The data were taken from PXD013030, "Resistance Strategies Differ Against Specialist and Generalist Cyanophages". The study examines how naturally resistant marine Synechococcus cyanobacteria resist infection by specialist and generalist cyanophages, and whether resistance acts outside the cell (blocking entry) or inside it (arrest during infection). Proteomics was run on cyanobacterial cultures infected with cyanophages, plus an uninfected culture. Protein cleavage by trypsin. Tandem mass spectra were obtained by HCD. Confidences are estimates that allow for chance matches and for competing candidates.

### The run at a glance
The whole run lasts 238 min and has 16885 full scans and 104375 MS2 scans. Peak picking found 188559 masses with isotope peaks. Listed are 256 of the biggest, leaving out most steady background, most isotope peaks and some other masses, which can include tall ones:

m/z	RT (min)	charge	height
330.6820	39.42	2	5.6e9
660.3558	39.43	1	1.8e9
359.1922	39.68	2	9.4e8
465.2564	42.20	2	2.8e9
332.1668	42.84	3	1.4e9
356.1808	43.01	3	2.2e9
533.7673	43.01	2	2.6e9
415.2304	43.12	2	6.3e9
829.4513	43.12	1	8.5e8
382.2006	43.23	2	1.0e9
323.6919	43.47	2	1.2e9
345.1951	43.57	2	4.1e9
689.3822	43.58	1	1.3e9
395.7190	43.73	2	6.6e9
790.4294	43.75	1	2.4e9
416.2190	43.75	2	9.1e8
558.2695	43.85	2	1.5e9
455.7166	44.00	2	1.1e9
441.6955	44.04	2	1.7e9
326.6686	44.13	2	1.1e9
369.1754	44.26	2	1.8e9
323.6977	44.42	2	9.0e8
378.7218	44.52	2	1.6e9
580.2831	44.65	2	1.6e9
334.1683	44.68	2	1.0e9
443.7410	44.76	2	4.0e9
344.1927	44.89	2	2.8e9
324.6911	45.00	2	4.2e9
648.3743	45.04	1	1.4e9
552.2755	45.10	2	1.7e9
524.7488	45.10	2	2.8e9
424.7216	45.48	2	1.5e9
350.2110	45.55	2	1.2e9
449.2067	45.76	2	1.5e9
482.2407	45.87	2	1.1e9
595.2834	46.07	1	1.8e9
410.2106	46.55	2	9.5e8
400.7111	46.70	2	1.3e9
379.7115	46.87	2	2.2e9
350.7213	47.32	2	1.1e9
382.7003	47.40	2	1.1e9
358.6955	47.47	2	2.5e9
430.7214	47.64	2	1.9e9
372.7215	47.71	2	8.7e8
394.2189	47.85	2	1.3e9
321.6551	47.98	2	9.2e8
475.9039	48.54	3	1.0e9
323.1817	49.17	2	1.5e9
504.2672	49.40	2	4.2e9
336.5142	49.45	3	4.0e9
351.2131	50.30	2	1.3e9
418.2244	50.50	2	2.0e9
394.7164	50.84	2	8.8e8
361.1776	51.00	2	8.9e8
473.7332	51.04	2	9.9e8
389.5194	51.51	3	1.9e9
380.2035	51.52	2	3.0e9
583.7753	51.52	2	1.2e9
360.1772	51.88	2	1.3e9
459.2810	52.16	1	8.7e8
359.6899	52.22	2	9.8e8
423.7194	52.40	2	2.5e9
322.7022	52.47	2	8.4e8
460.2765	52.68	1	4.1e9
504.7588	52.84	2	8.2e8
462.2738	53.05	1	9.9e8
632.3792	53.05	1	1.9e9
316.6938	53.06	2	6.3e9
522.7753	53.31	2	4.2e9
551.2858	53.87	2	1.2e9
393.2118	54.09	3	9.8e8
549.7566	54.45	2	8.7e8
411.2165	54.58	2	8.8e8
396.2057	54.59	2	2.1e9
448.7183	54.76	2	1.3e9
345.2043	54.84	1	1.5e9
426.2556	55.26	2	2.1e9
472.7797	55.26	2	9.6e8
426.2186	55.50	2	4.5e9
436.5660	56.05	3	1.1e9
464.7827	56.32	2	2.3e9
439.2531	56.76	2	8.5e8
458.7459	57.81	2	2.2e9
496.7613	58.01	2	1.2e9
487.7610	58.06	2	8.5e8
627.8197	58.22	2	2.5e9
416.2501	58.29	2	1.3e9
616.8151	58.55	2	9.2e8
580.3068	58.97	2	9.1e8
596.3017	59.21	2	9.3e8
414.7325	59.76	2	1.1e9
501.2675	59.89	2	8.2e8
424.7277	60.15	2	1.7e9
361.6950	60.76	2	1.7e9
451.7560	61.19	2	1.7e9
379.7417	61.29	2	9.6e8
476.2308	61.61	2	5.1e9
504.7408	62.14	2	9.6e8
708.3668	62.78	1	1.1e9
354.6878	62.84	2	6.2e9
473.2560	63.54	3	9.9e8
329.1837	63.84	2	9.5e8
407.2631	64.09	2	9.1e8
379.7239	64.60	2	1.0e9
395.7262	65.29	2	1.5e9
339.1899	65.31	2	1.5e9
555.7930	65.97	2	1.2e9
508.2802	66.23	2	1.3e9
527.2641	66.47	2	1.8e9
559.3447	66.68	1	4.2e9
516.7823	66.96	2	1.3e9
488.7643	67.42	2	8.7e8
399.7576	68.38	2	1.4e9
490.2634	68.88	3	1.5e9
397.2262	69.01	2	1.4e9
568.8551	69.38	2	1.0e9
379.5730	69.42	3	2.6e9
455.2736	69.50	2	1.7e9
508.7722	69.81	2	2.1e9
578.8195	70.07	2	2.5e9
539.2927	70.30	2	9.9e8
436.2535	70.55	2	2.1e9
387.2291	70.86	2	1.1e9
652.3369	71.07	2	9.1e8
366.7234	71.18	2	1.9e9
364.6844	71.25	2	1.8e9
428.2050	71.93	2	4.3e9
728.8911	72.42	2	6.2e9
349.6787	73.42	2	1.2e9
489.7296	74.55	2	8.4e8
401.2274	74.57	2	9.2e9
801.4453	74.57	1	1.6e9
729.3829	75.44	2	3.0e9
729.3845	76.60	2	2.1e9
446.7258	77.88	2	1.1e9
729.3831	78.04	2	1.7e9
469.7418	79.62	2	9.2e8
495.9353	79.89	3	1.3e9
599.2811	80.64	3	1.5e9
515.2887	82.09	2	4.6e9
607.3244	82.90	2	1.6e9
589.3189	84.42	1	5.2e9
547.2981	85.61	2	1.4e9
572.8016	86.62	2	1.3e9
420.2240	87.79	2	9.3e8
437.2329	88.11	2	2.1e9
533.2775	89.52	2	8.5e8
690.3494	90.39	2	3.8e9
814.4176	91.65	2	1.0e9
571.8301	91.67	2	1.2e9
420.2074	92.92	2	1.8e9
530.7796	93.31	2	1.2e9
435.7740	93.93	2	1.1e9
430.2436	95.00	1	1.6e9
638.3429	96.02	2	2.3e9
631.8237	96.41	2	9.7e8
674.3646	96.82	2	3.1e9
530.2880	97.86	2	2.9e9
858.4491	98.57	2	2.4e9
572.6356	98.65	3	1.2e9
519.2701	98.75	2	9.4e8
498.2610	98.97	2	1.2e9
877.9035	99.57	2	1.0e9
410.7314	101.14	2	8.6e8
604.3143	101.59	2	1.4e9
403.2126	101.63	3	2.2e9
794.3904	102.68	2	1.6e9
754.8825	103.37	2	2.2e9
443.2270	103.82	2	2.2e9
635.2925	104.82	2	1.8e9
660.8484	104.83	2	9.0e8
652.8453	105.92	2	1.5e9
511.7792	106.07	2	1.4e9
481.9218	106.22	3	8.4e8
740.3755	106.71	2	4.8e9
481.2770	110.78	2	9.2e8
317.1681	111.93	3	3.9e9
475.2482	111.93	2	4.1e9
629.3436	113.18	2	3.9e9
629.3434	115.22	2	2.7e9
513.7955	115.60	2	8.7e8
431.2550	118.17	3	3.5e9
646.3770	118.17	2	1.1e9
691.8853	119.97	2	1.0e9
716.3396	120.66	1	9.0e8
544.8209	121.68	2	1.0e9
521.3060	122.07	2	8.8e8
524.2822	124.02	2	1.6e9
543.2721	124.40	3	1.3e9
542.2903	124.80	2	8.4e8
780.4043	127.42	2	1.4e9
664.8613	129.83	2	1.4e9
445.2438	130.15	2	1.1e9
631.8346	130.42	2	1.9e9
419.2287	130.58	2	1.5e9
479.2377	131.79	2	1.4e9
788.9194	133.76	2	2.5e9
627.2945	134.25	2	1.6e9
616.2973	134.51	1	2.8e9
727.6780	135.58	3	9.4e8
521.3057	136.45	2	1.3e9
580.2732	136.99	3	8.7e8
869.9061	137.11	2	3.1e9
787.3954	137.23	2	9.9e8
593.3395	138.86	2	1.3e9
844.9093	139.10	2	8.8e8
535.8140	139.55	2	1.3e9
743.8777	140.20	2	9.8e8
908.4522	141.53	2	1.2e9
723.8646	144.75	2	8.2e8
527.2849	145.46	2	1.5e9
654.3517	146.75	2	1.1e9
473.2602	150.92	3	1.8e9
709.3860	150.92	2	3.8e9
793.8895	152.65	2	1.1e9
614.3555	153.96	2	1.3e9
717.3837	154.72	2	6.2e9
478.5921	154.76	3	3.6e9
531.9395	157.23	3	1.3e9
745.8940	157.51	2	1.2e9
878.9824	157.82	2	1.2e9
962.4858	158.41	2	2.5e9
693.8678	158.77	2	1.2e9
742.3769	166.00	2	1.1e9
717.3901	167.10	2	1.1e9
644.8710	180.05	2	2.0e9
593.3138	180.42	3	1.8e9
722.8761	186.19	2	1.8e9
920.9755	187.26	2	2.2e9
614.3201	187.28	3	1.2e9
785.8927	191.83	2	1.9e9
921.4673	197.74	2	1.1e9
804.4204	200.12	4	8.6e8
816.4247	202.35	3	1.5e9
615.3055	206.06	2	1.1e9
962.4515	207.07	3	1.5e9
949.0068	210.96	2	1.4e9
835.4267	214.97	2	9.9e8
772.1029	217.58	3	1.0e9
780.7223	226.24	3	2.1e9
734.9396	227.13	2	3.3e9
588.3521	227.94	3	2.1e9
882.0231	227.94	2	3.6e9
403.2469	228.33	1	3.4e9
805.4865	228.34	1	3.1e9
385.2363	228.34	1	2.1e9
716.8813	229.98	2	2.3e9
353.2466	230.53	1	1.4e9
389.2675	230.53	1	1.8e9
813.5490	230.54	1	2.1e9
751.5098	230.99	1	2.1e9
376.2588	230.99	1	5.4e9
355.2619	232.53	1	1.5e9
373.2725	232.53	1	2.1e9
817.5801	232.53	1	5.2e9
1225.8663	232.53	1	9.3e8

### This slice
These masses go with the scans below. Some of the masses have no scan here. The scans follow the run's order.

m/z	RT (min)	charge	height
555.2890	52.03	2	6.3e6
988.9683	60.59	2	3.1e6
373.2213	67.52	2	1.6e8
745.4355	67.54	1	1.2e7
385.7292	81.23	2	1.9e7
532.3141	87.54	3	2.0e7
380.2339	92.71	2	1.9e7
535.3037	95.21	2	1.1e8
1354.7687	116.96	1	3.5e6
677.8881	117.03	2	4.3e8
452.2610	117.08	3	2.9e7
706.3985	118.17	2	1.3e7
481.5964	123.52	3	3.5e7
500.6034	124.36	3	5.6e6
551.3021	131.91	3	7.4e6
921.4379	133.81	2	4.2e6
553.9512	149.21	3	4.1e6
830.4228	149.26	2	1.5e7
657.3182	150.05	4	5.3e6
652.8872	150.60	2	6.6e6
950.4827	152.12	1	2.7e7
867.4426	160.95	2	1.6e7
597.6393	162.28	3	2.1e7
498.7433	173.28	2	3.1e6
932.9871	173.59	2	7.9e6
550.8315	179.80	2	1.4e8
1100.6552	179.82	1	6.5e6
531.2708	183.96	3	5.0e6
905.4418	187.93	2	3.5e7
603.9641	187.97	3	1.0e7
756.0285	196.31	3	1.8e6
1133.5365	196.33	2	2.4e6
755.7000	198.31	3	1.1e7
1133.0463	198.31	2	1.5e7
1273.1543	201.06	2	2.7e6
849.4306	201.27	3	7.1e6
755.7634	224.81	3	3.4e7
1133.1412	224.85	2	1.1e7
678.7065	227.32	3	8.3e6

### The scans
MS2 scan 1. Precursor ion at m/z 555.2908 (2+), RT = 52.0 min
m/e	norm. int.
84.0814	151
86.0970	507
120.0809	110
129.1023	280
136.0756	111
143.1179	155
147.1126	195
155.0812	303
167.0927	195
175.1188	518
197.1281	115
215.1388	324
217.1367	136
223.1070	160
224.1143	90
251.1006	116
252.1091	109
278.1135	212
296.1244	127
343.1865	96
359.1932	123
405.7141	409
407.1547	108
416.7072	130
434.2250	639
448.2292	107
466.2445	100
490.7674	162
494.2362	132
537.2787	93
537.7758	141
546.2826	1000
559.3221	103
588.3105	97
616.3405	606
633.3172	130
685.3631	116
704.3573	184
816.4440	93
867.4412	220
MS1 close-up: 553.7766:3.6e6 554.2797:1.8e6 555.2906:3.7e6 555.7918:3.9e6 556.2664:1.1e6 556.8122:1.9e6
Identified fragments: none
Proposed peptides: unknown

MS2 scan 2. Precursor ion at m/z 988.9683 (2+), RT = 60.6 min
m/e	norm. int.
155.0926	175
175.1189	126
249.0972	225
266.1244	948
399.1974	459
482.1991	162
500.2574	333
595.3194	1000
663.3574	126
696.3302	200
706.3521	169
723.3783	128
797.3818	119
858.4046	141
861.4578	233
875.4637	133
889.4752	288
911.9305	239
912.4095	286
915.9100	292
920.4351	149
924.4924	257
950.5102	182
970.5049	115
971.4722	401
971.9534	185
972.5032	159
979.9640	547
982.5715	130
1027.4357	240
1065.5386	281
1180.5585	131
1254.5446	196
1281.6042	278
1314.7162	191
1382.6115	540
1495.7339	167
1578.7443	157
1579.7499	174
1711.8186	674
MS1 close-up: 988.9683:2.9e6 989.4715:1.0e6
Identified fragments: y3 +HDK 399.1974, y5 +PV 595.3194, y6 +Q 723.3783, y8 +QV 950.5102, y9 +D 1065.5386, y10 +D 1180.5585, y11 +T 1281.6042, y13 +TL 1495.7339, y15 +SE 1711.8186, y16 2+ +Q 920.4351, b2 +HQ 266.1244, b4 +SE 482.1991, b6 +TL 696.3302, b7 +T 797.3818, b8 +D 912.4095, b9 +D 1027.4357, b11 +QV 1254.5446, b12 +Q 1382.6115, b14 +PV 1578.7443, b15 2+ +H 858.4046, b16 2+ +D 915.9100, y6-NH3 706.3521, y16-NH3 2+ 911.9305, b2-NH3 249.0972, precursor-H2O 2+ 979.9640, b14 13C 1579.7499
Proposed peptides:
1. HQSETLTDDQVQPVHDK 99%

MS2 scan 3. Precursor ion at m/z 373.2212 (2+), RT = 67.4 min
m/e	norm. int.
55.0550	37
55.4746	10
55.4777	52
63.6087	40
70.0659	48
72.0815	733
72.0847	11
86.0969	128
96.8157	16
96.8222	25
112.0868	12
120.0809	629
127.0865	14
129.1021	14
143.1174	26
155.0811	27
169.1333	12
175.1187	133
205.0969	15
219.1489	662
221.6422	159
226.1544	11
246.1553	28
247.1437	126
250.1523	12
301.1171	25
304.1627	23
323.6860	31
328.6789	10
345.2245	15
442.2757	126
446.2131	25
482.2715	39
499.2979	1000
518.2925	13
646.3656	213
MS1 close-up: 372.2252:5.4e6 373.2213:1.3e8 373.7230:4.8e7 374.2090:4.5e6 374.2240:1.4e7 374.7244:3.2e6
Identified fragments: y1 +R 175.1187, y2 +A 246.1553, y3 +V 345.2245, y4 +P 442.2757, y4 2+ 221.6422, y5 +G 499.2979, y5 2+ 250.1523, y6 +F 646.3656, y6 2+ 323.6860, b2 +VF 247.1437, b3 +G 304.1627, b5-H2O 482.2715, a2 219.1489, int. GP-CO 127.0865, int. GP 155.0811, int. FG 205.0969, immonium P 70.0659, immonium V 72.0815, immonium R-NH3 112.0868, immonium F 120.0809
Proposed peptides:
1. VFGPVAR 99%

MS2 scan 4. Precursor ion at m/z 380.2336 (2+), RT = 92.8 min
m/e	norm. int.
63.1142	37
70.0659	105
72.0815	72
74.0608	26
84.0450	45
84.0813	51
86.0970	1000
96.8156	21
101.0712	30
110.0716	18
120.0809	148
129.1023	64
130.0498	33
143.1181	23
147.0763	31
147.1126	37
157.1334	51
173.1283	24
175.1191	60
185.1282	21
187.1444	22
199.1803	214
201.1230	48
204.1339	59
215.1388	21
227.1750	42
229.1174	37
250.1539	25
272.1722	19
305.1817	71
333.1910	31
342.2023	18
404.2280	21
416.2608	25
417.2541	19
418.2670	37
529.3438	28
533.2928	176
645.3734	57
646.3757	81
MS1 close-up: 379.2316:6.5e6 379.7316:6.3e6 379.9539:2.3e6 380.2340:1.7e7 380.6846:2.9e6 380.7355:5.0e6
Identified fragments: y1 +K 147.1126, y2 +G 204.1339, y3 +T 305.1817, y4 +L 418.2670, y5 +D 533.2928, y6 +L 646.3757, b2 +LL 227.1750, b3 +D 342.2023, y1-H2O 129.1023, y4-NH3 2+ 201.1230, a2 199.1803, int. LT-CO 187.1444, int. LT 215.1388, int. LD 229.1174, immonium T 74.0608, immonium K-NH3 84.0813, immonium L/I 86.0970
Proposed peptides:
1. LLDLTGK 99%

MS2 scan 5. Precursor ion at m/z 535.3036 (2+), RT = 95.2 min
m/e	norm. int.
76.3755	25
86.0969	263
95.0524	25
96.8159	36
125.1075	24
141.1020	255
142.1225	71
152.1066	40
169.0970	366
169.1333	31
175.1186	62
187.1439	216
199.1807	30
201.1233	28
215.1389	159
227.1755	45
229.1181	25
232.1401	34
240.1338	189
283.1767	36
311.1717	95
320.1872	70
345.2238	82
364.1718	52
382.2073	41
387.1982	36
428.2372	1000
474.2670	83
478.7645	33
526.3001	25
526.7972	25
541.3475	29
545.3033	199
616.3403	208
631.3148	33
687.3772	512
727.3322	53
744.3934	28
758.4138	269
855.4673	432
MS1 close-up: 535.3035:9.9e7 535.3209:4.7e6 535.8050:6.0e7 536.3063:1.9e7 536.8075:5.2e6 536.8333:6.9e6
Identified fragments: y1 +R 175.1186, y2 +G 232.1401, y3 +L 345.2238, y4 +E 474.2670, y5 +A 545.3033, y6 +A 616.3403, y7 +A 687.3772, y8 +A 758.4138, y9 +P 855.4673, y9 2+ 428.2372, y10 2+ +T 478.7645, b2 +LT 215.1389, a2 187.1439, precursor-H2O 2+ 526.3001, int. PA-CO 141.1020, int. PA 169.0970, int. PAA 240.1338, int. PAAA 311.1717, int. PAAAA 382.2073, immonium L/I 86.0969, precursor-H2O 2+ 13C 526.7972
Proposed peptides:
1. LTPAAAAELGR 99%

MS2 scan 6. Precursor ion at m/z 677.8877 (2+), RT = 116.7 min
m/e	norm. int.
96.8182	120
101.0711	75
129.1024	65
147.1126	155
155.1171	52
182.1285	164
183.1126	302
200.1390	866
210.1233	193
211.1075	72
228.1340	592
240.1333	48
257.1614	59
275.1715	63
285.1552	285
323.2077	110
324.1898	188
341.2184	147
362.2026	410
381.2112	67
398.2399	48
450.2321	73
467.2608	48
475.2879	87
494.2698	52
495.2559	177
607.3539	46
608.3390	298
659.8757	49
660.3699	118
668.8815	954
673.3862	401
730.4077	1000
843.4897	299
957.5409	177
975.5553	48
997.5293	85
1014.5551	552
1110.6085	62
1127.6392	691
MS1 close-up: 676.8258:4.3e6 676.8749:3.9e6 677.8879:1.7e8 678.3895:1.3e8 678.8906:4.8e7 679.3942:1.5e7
Identified fragments: y1 +K 147.1126, y2 +Q 275.1715, y3 +S 362.2026, y4 +I 475.2879, y6 +PT 673.3862, y7 +G 730.4077, y8 +L 843.4897, y9 +N 957.5409, y10 +G 1014.5551, y11 +L 1127.6392, b2 +QV 228.1340, b3 +L 341.2184, b4 +G 398.2399, y1-H2O 129.1024, y2-H2O 257.1614, y10-NH3 997.5293, y11-NH3 1110.6085, b2-H2O 210.1233, b2-NH3 211.1075, b3-H2O 323.2077, b3-NH3 324.1898, b4-NH3 381.2112, b5-H2O 494.2698, b5-NH3 495.2559, b6-H2O 607.3539, b6-NH3 608.3390, b10-H2O 975.5553, a1 101.0711, a2 200.1390, precursor-H2O 2+ 668.8815, int. LGN 285.1552
Proposed peptides:
1. QVLGNLGPTISQK 99%

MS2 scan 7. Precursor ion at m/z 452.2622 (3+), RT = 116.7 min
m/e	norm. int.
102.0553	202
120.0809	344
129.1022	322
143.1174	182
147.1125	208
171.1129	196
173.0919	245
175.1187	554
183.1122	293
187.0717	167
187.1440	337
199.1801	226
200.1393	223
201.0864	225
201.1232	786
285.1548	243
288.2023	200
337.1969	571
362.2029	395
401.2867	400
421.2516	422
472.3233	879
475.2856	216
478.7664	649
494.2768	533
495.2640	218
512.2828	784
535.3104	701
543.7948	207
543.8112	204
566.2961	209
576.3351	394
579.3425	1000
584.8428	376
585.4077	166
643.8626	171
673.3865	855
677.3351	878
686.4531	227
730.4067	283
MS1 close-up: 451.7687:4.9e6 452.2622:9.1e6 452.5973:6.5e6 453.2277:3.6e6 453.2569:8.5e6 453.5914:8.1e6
Same neutral mass as scan 6, in a different charge state and at about the same time. Shared peaks include scan 6's y1, y3, y4, y6 and y7.
Identified fragments: y1 +K 147.1125, y3 +SQ 362.2029, y4 +I 475.2856, y5 +T 576.3351, y6 +P 673.3865, y6 2+ 337.1969, y7 +G 730.4067, b5 512.2828, y1-H2O 129.1022, y3-NH3 2+ 173.0919, a2 200.1393, int. LGN 285.1548
Proposed peptides:
1. QVLGNLGPTISQK 99%

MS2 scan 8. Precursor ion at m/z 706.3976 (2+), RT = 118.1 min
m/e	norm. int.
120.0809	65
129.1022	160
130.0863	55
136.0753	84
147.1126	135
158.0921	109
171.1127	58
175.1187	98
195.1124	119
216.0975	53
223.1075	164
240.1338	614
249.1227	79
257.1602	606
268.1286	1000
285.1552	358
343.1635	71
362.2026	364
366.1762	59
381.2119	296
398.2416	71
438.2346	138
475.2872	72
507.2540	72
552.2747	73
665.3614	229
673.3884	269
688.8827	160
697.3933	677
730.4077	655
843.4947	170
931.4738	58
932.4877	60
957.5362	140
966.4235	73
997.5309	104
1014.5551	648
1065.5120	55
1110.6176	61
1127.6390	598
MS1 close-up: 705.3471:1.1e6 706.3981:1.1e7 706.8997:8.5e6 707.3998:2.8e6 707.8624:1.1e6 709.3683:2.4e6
Identified fragments: none
Proposed peptides: unidentified

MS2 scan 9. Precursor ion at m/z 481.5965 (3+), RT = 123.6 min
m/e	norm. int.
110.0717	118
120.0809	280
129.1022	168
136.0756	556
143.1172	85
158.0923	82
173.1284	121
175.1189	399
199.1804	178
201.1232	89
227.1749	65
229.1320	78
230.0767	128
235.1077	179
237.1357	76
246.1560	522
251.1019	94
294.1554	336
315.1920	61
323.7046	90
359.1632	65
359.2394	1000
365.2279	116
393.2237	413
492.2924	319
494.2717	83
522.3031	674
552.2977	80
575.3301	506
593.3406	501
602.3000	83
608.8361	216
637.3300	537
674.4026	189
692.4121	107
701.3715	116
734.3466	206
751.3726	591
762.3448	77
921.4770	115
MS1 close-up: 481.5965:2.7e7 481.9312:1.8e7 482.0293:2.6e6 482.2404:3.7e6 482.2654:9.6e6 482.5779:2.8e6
Identified fragments: y1 +R 175.1189, y2 +A 246.1560, y3 +L 359.2394, y4 +Y 522.3031, y5 +D 637.3300, y6 +N 751.3726, b3 +GVH 294.1554, b4 +V 393.2237, b5 +V 492.2924, b6 +T 593.3406, b7 +V 692.4121, b9 +ND 921.4770, y1-NH3 158.0923, y2-NH3 229.1320, y6-NH3 734.3466, b6-H2O 575.3301, b7-H2O 674.4026, a2 129.1022, a4 365.2279, int. VT-CO 173.1284, int. VT 201.1232, int. ND 230.0767, int. VH 237.1357, immonium H 110.0717, immonium Y 136.0756
Proposed peptides:
1. GVHVVTVNDYLAR 99%

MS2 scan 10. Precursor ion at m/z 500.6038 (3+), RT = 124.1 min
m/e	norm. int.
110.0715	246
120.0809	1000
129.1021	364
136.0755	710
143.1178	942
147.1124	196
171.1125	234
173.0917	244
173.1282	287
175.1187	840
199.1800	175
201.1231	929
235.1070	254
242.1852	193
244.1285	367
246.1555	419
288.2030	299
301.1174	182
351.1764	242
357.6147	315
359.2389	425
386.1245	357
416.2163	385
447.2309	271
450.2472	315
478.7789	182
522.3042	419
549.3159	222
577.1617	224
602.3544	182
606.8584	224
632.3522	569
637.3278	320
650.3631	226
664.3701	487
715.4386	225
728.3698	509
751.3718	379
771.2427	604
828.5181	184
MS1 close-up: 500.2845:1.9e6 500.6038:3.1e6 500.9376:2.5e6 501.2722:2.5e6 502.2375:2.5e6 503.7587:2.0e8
Identified fragments: y1 +R 175.1187, y2 +A 246.1555, y3 +L 359.2389, y4 +Y 522.3042, y5 +D 637.3278, y6 +N 751.3718, b3 +(+57.02)-GVH 351.1764, b4 +V 450.2472, b5 +V 549.3159, b6 +T 650.3631, b6-H2O 632.3522, immonium H 110.0715, immonium Y 136.0755
Proposed peptides:
1. (+57.02)-GVHVVTVNDYLAR 50%
2. GVH(+57.02)VVTVNDYLAR 20%
Too few site-determining ions to place the modification firmly.

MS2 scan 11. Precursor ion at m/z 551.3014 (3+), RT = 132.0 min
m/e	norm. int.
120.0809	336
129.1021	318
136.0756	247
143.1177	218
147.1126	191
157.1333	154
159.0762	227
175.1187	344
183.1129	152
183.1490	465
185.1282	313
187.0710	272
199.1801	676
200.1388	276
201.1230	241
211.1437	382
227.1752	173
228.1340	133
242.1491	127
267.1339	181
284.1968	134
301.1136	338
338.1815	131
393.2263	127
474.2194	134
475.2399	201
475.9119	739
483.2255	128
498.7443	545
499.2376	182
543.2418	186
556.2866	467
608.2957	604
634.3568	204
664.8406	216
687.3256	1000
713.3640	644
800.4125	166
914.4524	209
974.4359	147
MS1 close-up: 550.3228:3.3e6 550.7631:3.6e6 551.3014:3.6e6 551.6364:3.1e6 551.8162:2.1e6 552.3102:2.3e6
Identified fragments: y1 +R 175.1187, y2 +Y 338.1815, y3 +H 475.2399, y7 974.4359, y9 2+ +LQ 608.2957, y10 2+ +L 664.8406, y11 2+ +P 713.3640, y11 3+ 475.9119, b2 +LI 227.1752, y8-NH3 2+ 543.2418, a2 199.1801, immonium Y 136.0756
Proposed peptides:
1. LIPLLQQQQDHYR 99%

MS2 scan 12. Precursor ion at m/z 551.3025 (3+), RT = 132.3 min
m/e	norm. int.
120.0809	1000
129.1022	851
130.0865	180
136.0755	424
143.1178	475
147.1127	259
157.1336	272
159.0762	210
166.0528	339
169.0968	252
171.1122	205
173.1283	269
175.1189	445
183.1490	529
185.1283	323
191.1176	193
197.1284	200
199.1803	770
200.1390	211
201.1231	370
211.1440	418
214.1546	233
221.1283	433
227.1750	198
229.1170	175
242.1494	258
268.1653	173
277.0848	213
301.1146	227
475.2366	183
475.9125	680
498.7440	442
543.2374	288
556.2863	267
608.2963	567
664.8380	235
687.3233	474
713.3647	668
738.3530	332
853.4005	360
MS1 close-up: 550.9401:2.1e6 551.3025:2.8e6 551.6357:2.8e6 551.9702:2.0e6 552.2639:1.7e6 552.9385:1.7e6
Same precursor as scan 11 and at about the same time. The peaks in common include scan 11's b2, y1, y3, y9 2+, y10 2+, y11 2+ and y11 3+.
Identified fragments: y1 +R 175.1189, y3 +HY 475.2366, y9 2+ 608.2963, y10 2+ +L 664.8380, y11 2+ +P 713.3647, y11 3+ 475.9125, b2 +LI 227.1750, y8-NH3 2+ 543.2374, a2 199.1803, immonium Y 136.0755
Proposed peptides:
1. LIPLLQQQQDHYR 90%

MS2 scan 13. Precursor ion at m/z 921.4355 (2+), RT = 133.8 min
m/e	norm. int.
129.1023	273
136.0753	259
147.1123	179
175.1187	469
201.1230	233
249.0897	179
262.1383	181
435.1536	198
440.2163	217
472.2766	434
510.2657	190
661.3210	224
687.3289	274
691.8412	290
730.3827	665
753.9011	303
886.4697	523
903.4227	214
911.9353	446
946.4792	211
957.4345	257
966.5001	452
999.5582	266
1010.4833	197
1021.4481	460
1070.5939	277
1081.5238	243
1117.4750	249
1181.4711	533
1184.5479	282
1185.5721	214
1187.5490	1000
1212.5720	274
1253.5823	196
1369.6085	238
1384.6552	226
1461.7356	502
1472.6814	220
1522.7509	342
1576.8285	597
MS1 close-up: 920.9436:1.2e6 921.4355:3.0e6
Identified fragments: y1 +R 175.1187, y4 +ATY 510.2657, y8 966.5001, y11 +AEW(+31.99) 1384.6552, b5-H2O 440.2163, immonium Y 136.0753
Proposed peptides:
1. GASLEAEW(+31.99)NQTLATYR 40%

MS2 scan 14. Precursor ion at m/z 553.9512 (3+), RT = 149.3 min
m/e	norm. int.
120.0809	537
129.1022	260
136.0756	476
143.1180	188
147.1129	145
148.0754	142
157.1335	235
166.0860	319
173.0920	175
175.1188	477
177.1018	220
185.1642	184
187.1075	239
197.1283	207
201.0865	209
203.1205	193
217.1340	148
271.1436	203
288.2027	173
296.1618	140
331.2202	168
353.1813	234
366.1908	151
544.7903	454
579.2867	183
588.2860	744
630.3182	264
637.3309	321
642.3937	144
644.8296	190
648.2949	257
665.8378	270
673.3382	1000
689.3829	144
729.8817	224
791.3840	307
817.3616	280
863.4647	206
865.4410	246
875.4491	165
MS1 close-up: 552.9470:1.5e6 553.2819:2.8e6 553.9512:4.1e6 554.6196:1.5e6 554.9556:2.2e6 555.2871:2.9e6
Identified fragments: y1 +R 175.1188, y6 630.3182, y7 2+ +T 366.1908
Proposed peptides:
1. GNELLVMTATPDVGSR 60%

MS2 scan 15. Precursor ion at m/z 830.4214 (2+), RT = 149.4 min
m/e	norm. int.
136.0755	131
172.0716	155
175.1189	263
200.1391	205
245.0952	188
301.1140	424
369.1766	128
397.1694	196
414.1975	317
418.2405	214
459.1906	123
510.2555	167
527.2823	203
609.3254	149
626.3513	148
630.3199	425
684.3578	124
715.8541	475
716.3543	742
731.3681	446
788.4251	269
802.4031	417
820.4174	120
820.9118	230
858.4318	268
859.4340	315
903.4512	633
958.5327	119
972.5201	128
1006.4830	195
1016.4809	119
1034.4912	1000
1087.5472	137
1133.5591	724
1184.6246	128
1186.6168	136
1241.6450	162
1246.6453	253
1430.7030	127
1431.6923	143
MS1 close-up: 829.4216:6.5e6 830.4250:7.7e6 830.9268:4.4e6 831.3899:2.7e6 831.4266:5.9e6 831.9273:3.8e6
Identified fragments: y1 +R 175.1189, y4 +VGS 418.2405, y6 +PD 630.3199, y7 +T 731.3681, y8 +A 802.4031, y9 +T 903.4512, y10 +M 1034.4912, y11 +V 1133.5591, y12 +L 1246.6453, b2 +GN 172.0716, b3 +E 301.1140, b4 +L 414.1975, b5 +L 527.2823, b6 +V 626.3513, b8 +MT 858.4318, y10-H2O 1016.4809, b4-NH3 397.1694, b5-NH3 510.2555, b6-NH3 609.3254, int. PDVG 369.1766
Proposed peptides:
1. GNELLVMTATPDVGSR 99%
Likely also present: WAC(+57.02)GPEGLGGVALSER/2 at m/z 829.90, with y8 788.4251, y10 958.5327, y12 1184.6246, y13 1241.6450

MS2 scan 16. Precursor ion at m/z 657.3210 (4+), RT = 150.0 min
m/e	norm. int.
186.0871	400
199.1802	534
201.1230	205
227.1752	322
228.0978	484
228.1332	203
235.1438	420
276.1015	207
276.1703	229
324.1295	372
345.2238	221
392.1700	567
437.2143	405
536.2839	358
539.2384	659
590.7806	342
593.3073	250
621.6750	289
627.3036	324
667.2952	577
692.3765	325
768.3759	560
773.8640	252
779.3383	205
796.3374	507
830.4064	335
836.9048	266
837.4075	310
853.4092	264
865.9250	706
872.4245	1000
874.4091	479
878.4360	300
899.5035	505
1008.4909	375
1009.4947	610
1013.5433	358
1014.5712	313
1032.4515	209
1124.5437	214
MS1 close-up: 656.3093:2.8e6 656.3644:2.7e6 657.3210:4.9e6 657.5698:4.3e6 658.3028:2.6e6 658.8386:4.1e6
Identified fragments: y3 +GC(+57.02)R 392.1700, y4 +F 539.2384, y5 +Q 667.2952, y6 +E 796.3374, y14 2+ 768.3759, y16 2+ +PD 874.4091, y24 3+ 837.4075, b3 +DAH 324.1295, b4 +L 437.2143, b5 +V 536.2839, b6 +G 593.3073, b7 +V 692.3765, b9 +AD 878.4360, b16 2+ 773.8640, b17 2+ +L 830.4064, b18 2+ +A 865.9250, int. GVA 228.1332
Proposed peptides:
1. DAHLVGVADPDGDRGALAVEQFGC(+57.02)R selected as M+1 99%

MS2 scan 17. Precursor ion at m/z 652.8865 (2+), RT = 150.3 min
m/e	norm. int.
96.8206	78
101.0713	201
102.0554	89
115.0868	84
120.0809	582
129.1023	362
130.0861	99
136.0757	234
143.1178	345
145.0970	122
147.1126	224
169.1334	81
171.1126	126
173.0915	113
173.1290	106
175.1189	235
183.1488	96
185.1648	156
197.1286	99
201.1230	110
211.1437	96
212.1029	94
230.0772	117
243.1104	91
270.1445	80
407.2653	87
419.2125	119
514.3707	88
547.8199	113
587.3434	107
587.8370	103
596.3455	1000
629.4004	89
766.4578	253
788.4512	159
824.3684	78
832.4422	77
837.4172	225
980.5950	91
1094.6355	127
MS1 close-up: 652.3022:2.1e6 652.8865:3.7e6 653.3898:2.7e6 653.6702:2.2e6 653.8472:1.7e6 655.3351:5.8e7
Identified fragments: y1 +R 175.1189, y4 +LIL 514.3707, y5 +D 629.4004, y6 +H 766.4578, y8 +TL 980.5950, y9 +N 1094.6355, y9 2+ 547.8199, y10 2+ +P 596.3455, b2 +IP 211.1437, y10-H2O 2+ 587.3434, y10-NH3 2+ 587.8370, a2 183.1488
Proposed peptides:
1. IPNTLHDLILR 99%

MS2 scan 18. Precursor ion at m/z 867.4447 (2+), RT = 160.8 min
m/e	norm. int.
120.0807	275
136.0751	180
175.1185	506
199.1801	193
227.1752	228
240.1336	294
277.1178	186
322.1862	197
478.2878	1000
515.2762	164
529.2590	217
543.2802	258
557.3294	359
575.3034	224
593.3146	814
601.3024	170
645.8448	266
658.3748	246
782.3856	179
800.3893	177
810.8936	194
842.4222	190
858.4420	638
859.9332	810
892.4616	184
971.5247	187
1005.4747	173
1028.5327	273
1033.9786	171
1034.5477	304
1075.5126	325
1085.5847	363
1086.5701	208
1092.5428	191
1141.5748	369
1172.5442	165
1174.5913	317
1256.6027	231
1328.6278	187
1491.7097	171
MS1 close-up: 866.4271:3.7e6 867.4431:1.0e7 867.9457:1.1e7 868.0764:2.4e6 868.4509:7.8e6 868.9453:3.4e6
Identified fragments: y1 +R 175.1185, y2 +F 322.1862, y3 +R 478.2878, y4 +D 593.3146, y7 +LAD 892.4616, y9 +AE 1092.5428, y11 2+ +VV 645.8448, y14 2+ +SGE 782.3856, y15 2+ +G 810.8936, b6 543.2802, b9 +VAE 842.4222, b12 +LAD 1141.5748, b13 +D 1256.6027, y4-H2O 575.3034, y9-NH3 1075.5126, y10-NH3 1174.5913, b3-H2O 240.1336, precursor-H2O 2+ 858.4420, immonium F 120.0807
Proposed peptides:
1. IGSGEVVAELADDRFR 99%

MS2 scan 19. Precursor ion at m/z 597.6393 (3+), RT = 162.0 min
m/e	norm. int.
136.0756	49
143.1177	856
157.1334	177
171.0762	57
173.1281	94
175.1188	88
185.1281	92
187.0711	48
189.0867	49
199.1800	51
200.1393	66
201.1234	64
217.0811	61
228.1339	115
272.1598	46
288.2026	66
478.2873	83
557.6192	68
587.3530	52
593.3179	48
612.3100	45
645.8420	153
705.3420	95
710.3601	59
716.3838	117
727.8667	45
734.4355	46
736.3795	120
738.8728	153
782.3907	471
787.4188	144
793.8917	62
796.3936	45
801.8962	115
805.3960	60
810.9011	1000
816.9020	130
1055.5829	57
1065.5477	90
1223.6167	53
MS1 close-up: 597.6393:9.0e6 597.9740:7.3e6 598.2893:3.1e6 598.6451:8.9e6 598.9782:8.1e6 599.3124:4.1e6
Against scan 18, this peptide measures about 57.02 Da heavier. Recurring here: that scan's y1, y3, y4, y11 2+, y14 2+ and y15 2+.
Identified fragments: y1 +R 175.1188, y3 +RF 478.2873, y4 +D 593.3179, y11 2+ 645.8420, y12 2+ +E 710.3601, y13 2+ +G 738.8728, y14 2+ +S 782.3907, y15 2+ +G 810.9011, b2 +(+57.02)-IG 228.1339, y15-H2O 2+ 801.8962, b11-H2O 1065.5477, a1 143.1177, a2 200.1393, int. LA-CO 157.1334, int. LA 185.1281, int. GE 187.0711
Proposed peptides:
1. (+57.02)-IGSGEVVAELADDRFR 80%

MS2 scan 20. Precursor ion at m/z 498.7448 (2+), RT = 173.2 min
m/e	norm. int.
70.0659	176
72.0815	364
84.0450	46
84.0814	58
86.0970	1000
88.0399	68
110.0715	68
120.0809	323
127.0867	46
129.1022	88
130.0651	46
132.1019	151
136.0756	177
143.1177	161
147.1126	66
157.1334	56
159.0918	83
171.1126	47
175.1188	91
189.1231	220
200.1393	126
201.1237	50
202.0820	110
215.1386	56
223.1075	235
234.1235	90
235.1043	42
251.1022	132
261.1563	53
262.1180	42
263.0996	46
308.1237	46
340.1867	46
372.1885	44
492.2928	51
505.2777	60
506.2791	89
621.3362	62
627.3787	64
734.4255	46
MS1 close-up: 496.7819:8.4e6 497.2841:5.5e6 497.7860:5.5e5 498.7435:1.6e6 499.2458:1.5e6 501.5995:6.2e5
Identified fragments: y1 +L 132.1019, y2 +G 189.1231, b2 +SN 202.0820, b4 +LG 372.1885, y2-H2O 171.1126, int. SYG 308.1237, immonium L/I 86.0970, immonium Y 136.0756, immonium W 159.0918
Proposed peptides:
1. SNLGWSYGL 70%

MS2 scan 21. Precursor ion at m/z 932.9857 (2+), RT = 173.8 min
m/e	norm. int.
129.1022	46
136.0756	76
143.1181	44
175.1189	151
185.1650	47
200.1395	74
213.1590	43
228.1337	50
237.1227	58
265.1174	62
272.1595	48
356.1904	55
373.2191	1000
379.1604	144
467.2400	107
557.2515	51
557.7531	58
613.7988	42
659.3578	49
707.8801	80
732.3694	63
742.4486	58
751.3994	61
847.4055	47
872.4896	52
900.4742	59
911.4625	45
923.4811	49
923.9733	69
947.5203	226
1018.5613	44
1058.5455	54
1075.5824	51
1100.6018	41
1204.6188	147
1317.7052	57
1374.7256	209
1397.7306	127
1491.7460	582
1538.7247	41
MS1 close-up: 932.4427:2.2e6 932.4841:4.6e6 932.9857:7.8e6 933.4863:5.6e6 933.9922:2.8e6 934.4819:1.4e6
Identified fragments: none
Proposed peptides: no peptide assigned

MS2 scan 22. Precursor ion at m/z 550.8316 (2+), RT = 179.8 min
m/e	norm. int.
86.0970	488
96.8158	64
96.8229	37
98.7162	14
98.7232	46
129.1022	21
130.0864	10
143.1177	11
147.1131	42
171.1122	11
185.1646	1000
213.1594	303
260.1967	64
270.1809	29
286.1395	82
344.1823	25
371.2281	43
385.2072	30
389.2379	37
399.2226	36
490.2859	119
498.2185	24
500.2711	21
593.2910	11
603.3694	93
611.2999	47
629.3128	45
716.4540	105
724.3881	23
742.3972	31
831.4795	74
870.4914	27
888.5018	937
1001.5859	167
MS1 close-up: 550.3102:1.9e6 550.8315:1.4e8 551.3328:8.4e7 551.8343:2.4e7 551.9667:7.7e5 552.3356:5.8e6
Identified fragments: y1 +K 147.1131, y2 +L 260.1967, y3 +E 389.2379, y4 +T 490.2859, y5 +L 603.3694, y6 +L 716.4540, y7 +D 831.4795, y8 +G 888.5018, y9 +L 1001.5859, b2 +VL 213.1594, b3 +G 270.1809, b4 +D 385.2072, y1-H2O 129.1022, y1-NH3 130.0864, y3-H2O 371.2281, y8-H2O 870.4914, a2 185.1646, int. LG-CO 143.1177, int. LG 171.1122, int. LGD 286.1395, int. LTE 344.1823, int. LGDL 399.2226, immonium L/I 86.0970
Proposed peptides:
1. VLGDLLTELK 99%

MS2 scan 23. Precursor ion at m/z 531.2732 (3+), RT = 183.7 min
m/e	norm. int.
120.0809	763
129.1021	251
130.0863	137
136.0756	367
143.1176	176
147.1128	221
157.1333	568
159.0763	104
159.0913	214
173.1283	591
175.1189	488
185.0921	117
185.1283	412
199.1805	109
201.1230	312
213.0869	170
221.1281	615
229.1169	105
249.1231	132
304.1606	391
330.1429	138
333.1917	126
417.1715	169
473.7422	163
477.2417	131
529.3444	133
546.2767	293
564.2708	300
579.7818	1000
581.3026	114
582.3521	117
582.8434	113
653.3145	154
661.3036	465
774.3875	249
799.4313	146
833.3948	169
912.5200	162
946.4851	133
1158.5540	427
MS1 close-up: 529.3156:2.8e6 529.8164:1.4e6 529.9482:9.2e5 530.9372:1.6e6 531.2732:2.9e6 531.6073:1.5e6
Identified fragments: y1 +R 175.1189, y4 +GWQ 546.2767, y5 +D 661.3036, y6 +L 774.3875, immonium W 159.0913
Proposed peptides:
1. SGSTLTASLLDGWQR 90%

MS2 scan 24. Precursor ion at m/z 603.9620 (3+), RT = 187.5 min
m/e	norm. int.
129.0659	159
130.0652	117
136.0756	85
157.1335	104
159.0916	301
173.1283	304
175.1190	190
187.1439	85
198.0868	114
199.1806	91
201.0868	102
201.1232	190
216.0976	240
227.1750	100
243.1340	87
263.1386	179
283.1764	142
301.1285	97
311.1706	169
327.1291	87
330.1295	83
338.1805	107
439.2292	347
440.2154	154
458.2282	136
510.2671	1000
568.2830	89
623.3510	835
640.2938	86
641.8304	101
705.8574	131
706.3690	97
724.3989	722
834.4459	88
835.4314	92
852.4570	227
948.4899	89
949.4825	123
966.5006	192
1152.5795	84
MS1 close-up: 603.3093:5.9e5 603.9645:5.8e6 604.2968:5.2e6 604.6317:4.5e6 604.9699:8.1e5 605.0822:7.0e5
Identified fragments: y1 +R 175.1190, y2 +Y 338.1805, y3 +T 439.2292, y4 +A 510.2671, y5 +L 623.3510, y6 +T 724.3989, y7 +Q 852.4570, y8 +N 966.5006, y9 +W 1152.5795, b2 +GA 129.0659, b3 +S 216.0976, b5 +LE 458.2282, y7-H2O 834.4459, y7-NH3 835.4314, y8-H2O 948.4899, y8-NH3 949.4825, y9-NH3 2+ 568.2830, b3-H2O 198.0868, b4-H2O 311.1706, b5-H2O 440.2154, b7-H2O 640.2938, int. SL-CO 173.1283, int. EA 201.0868, int. SL 201.1232, int. LE 243.1340, int. WN 301.1285, int. EAE 330.1295, immonium Y 136.0756, immonium W 159.0916
Proposed peptides:
1. GASLEAEWNQTLATYR 99%

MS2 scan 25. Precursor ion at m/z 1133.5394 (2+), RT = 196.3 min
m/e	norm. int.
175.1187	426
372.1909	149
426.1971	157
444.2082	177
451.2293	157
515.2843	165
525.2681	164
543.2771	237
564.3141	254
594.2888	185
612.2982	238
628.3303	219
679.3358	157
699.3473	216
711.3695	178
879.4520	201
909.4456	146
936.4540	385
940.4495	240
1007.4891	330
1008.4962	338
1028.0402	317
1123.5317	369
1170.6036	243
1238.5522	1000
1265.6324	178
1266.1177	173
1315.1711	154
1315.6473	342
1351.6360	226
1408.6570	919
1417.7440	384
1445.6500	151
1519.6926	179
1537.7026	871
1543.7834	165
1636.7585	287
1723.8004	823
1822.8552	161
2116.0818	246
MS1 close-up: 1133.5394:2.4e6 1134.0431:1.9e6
Identified fragments: y1 +R 175.1187, y3 +FE 451.2293, y4 +L 564.3141, y5 +D 679.3358, y7 +SL 879.4520, y8 +E 1008.4962, y9 +D 1123.5317, y10 +N(+0.98) 1238.5522, y11 +L 1351.6360, y12 +G 1408.6570, y13 +E 1537.7026, y14 +V 1636.7585, y15 +S 1723.8004, y16 +V 1822.8552, b5 444.2082, b6 +V 543.2771, y13-H2O 1519.6926, b5-H2O 426.1971, b6-H2O 525.2681, b7-H2O 612.2982, b8-H2O 711.3695, a6 515.2843
Proposed peptides:
1. LGGSEVSVEGLN(+0.98)DESLDLFER 99%

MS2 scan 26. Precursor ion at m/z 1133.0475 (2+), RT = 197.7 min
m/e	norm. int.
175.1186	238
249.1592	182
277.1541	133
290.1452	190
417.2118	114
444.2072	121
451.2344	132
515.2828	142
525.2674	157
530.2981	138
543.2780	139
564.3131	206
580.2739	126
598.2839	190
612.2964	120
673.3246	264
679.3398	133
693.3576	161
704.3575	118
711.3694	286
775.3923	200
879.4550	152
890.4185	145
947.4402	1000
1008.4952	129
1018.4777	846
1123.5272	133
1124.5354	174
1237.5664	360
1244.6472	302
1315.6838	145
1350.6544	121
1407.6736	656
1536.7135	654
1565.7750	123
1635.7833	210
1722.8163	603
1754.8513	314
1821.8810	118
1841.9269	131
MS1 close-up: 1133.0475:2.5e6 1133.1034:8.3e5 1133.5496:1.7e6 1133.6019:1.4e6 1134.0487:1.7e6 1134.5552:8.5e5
Relative to scan 25, this peptide measures about 0.98 Da lighter. The peaks in common include that scan's b5, b6, y1, y4, y5, y7, y8 and y9. Moved by the same mass: that scan's y10 to 1237.5664, y11 to 1350.6544, y12 to 1407.6736, y13 to 1536.7135, y14 to 1635.7833.
Identified fragments: y1 +R 175.1186, y4 +LFE 564.3131, y5 +D 679.3398, y7 +SL 879.4550, y8 +E 1008.4952, y9 +D 1123.5272, y10 +N 1237.5664, y11 +L 1350.6544, y12 +G 1407.6736, y13 +E 1536.7135, y14 +V 1635.7833, y15 +S 1722.8163, y16 +V 1821.8810, b5 444.2072, b6 +V 543.2780, y6-NH3 775.3923, b6-H2O 525.2674, b7-H2O 612.2964, b8-H2O 711.3694, a6 515.2828, precursor-NH3 2+ 1124.5354
Proposed peptides:
1. LGGSEVSVEGLNDESLDLFER 99%

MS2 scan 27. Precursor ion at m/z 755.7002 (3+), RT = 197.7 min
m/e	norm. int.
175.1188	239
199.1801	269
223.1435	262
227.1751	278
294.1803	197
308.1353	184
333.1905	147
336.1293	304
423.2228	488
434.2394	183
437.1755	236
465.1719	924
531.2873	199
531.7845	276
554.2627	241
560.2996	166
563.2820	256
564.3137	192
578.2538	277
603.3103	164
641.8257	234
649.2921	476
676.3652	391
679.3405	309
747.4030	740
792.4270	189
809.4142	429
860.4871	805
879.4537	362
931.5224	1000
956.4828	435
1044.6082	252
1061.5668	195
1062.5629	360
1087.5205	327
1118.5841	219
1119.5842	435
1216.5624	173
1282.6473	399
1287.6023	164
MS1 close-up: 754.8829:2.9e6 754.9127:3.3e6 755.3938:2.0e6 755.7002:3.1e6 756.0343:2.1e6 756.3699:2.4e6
Same neutral mass as scan 26, in a different charge state and at about the same time. The peaks in common include scan 26's y1, y4, y5 and y7.
Identified fragments: y1 +R 175.1188, y4 +LFE 564.3137, y5 +D 679.3405, y6 +L 792.4270, y7 +S 879.4537
Proposed peptides:
1. LGGSEVSVEGLNDESLDLFER 90%

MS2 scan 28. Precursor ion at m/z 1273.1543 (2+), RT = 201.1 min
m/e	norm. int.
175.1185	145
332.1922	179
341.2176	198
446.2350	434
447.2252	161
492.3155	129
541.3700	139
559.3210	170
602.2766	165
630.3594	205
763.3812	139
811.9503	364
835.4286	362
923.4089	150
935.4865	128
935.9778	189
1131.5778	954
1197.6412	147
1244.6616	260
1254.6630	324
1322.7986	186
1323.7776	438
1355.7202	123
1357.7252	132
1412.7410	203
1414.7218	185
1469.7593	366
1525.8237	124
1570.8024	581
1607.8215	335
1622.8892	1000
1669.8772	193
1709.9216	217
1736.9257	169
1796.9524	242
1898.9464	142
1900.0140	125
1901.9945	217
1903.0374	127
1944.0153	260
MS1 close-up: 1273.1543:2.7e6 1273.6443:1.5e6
Identified fragments: y1 +R 175.1185, y7 835.4286, y10 +PAQ 1131.5778, y11 +L 1244.6616, y14 +PAL 1525.8237, y15 +P 1622.8892, y15 2+ 811.9503, y16 +S 1709.9216, y17 +S 1796.9524, y18 +F 1944.0153, b6 602.2766, b9 +FSS 923.4089, b14 1414.7218, int. PPALL 492.3155
Proposed peptides:
1. GSTENIFSSPPALLPAQPSLEAYR 90%

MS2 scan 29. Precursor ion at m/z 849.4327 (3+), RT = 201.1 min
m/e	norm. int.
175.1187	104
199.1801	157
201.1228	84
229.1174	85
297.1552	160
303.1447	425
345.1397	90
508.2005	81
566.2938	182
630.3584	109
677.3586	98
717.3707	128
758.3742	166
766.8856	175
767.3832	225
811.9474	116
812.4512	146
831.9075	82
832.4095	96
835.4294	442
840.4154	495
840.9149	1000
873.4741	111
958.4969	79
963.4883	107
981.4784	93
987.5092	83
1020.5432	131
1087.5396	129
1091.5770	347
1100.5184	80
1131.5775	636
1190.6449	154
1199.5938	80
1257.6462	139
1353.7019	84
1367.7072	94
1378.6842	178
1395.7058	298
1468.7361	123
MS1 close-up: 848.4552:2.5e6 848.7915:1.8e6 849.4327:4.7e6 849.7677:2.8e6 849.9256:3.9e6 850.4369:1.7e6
Identified fragments: y1 +R 175.1187, y7 835.4294, y8 +Q 963.4883, y10 +PA 1131.5775, y10 2+ 566.2938, y15 2+ 811.9474, y19-NH3 2+ 1020.5432, int. PAQ 297.1552, y15 2+ 13C 812.4512
Proposed peptides:
1. GSTEN(+0.98)IFSSPPALLPAQPSLEAYR 30%
2. GSTENIFSSPPALLPAQPSLEAYR selected as M+1 30%
The extra dalton could be deamidation or an isotope peak.

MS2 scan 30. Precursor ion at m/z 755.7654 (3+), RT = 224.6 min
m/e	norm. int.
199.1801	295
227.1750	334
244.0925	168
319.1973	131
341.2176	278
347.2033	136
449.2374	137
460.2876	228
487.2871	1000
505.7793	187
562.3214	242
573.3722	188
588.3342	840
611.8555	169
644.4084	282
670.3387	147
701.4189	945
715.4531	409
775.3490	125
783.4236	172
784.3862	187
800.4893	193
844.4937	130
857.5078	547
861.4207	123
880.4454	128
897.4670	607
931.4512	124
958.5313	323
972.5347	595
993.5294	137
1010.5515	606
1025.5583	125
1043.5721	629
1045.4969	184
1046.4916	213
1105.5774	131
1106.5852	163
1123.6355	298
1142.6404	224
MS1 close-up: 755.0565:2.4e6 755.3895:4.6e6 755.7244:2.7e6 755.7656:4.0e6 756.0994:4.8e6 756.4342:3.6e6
Identified fragments: y3 +TAK 319.1973, y5 +PA 487.2871, y6 +T 588.3342, y7 +L 701.4189, y8 +V 800.4893, y9 +G 857.5078, y10 +D 972.5347, y11 +A 1043.5721, y12 +V 1142.6404, b2 +LL 227.1750, b3 +N 341.2176, b9 897.4670, b10 +L 1010.5515, b11 +L 1123.6355, y11-H2O 1025.5583, b9-NH3 880.4454, b10-NH3 993.5294, a2 199.1801, int. ADG 244.0925
Proposed peptides:
1. LLNPASTEALLVADGVLTPATAK 90%

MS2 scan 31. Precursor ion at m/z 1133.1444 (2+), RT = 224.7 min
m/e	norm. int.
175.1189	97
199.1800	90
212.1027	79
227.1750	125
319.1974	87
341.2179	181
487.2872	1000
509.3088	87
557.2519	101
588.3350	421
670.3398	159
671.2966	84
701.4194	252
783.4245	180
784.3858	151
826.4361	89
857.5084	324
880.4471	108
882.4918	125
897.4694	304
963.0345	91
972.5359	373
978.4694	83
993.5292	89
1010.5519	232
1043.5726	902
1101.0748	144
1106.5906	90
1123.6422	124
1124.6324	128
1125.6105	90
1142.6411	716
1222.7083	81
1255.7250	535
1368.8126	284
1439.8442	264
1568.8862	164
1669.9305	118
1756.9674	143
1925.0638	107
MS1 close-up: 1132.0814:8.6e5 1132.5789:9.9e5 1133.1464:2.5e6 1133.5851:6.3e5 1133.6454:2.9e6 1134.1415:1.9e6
Same neutral mass as scan 30, at another charge and at about the same time. The peaks in common include scan 30's y3, y5, y6, y7, y9, y10, y11 and y12.
Identified fragments: y3 +TAK 319.1974, y5 +PA 487.2872, y6 +T 588.3350, y7 +L 701.4194, y9 +GV 857.5084, y10 +D 972.5359, y11 +A 1043.5726, y12 +V 1142.6411, y13 +L 1255.7250, y14 +L 1368.8126, y15 +A 1439.8442, y16 +E 1568.8862, y17 +T 1669.9305, y18 +S 1756.9674, y20 +PA 1925.0638, y20 2+ 963.0345, b2 +LL 227.1750, b3 +N 341.2179, b5 +PA 509.3088, b8 +STE 826.4361, b9 +A 897.4694, b10 +L 1010.5519, b11 +L 1123.6422, b12 +V 1222.7083, y12-NH3 1125.6105, b9-NH3 880.4471, b10-NH3 993.5292, a2 199.1800, precursor-NH3 2+ 1124.6324, int. NP 212.1027
Proposed peptides:
1. LLNPASTEALLVADGVLTPATAK 90%

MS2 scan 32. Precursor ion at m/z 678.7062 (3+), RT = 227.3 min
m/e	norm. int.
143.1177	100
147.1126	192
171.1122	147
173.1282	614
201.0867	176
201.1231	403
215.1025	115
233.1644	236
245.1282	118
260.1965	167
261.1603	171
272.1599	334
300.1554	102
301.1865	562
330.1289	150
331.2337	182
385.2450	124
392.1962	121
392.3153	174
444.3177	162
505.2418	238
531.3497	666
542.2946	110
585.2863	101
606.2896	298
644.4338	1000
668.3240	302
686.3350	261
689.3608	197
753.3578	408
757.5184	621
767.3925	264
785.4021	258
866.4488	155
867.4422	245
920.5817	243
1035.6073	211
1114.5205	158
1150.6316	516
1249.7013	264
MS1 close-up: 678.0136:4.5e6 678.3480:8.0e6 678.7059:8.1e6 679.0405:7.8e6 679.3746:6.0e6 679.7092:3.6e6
Identified fragments: y1 +K 147.1126, y2 +L 260.1965, y3 +A 331.2337, y4 +L 444.3177, y5 +S 531.3497, y6 +L 644.4338, y7 +L 757.5184, y8 +Y 920.5817, y9 +D 1035.6073, y10 +D 1150.6316, y11 +V 1249.7013, b2 +TV 201.1231, b3 +A 272.1599, b7 686.3350, b8 +V 785.4021, b11 +VDD 1114.5205, b7-H2O 668.3240, b8-H2O 767.3925, a2 173.1282, int. VA-CO 143.1177, int. VA 171.1122, int. VD 215.1025, int. AVE 300.1554, int. VDD 330.1289, int. LSLA 385.2450
Proposed peptides:
1. TVAVEEGVVDDYLLSLALK 99%
Likely also present: FLSQPFFVAEIFTGM(+15.99)PGK/3 at m/z 678.01, with b2 261.1603, y3 301.1865, y5 505.2418, y6 606.2896, y7 753.3578, y8 866.4488, b7 867.4422

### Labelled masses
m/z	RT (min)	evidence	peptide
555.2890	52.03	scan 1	unlabelled
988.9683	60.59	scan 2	HQSETLTDDQVQPVHDK
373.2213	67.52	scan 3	VFGPVAR
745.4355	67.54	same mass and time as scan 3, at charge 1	VFGPVAR
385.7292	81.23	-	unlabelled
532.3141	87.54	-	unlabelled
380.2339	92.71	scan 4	LLDLTGK
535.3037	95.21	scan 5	LTPAAAAELGR
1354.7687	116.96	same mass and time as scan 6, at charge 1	QVLGNLGPTISQK
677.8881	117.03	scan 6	QVLGNLGPTISQK
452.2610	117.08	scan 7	QVLGNLGPTISQK
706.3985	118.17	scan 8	unlabelled
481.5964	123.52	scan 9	GVHVVTVNDYLAR
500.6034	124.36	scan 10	(+57.02)-GVHVVTVNDYLAR (only a guess)
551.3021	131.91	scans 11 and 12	LIPLLQQQQDHYR
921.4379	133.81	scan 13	GASLEAEW(+31.99)NQTLATYR (only a guess)
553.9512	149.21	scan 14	GNELLVMTATPDVGSR (uncertain)
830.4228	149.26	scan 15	GNELLVMTATPDVGSR
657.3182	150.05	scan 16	DAHLVGVADPDGDRGALAVEQFGC(+57.02)R selected as M+1
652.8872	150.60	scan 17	IPNTLHDLILR
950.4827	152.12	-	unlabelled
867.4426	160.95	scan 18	IGSGEVVAELADDRFR
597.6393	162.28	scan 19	(+57.02)-IGSGEVVAELADDRFR (uncertain)
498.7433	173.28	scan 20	SNLGWSYGL (uncertain)
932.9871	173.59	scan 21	unlabelled
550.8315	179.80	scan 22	VLGDLLTELK
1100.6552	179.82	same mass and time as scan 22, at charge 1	VLGDLLTELK
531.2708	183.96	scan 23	SGSTLTASLLDGWQR
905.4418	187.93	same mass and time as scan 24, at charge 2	GASLEAEWNQTLATYR
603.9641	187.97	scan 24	GASLEAEWNQTLATYR
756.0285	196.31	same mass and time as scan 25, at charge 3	LGGSEVSVEGLN(+0.98)DESLDLFER
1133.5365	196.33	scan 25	LGGSEVSVEGLN(+0.98)DESLDLFER
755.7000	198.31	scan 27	LGGSEVSVEGLNDESLDLFER
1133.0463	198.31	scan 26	LGGSEVSVEGLNDESLDLFER
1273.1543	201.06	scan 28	GSTENIFSSPPALLPAQPSLEAYR
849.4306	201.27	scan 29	GSTEN(+0.98)IFSSPPALLPAQPSLEAYR (only a guess)
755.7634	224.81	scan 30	LLNPASTEALLVADGVLTPATAK
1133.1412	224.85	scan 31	LLNPASTEALLVADGVLTPATAK
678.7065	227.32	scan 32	TVAVEEGVVDDYLLSLALK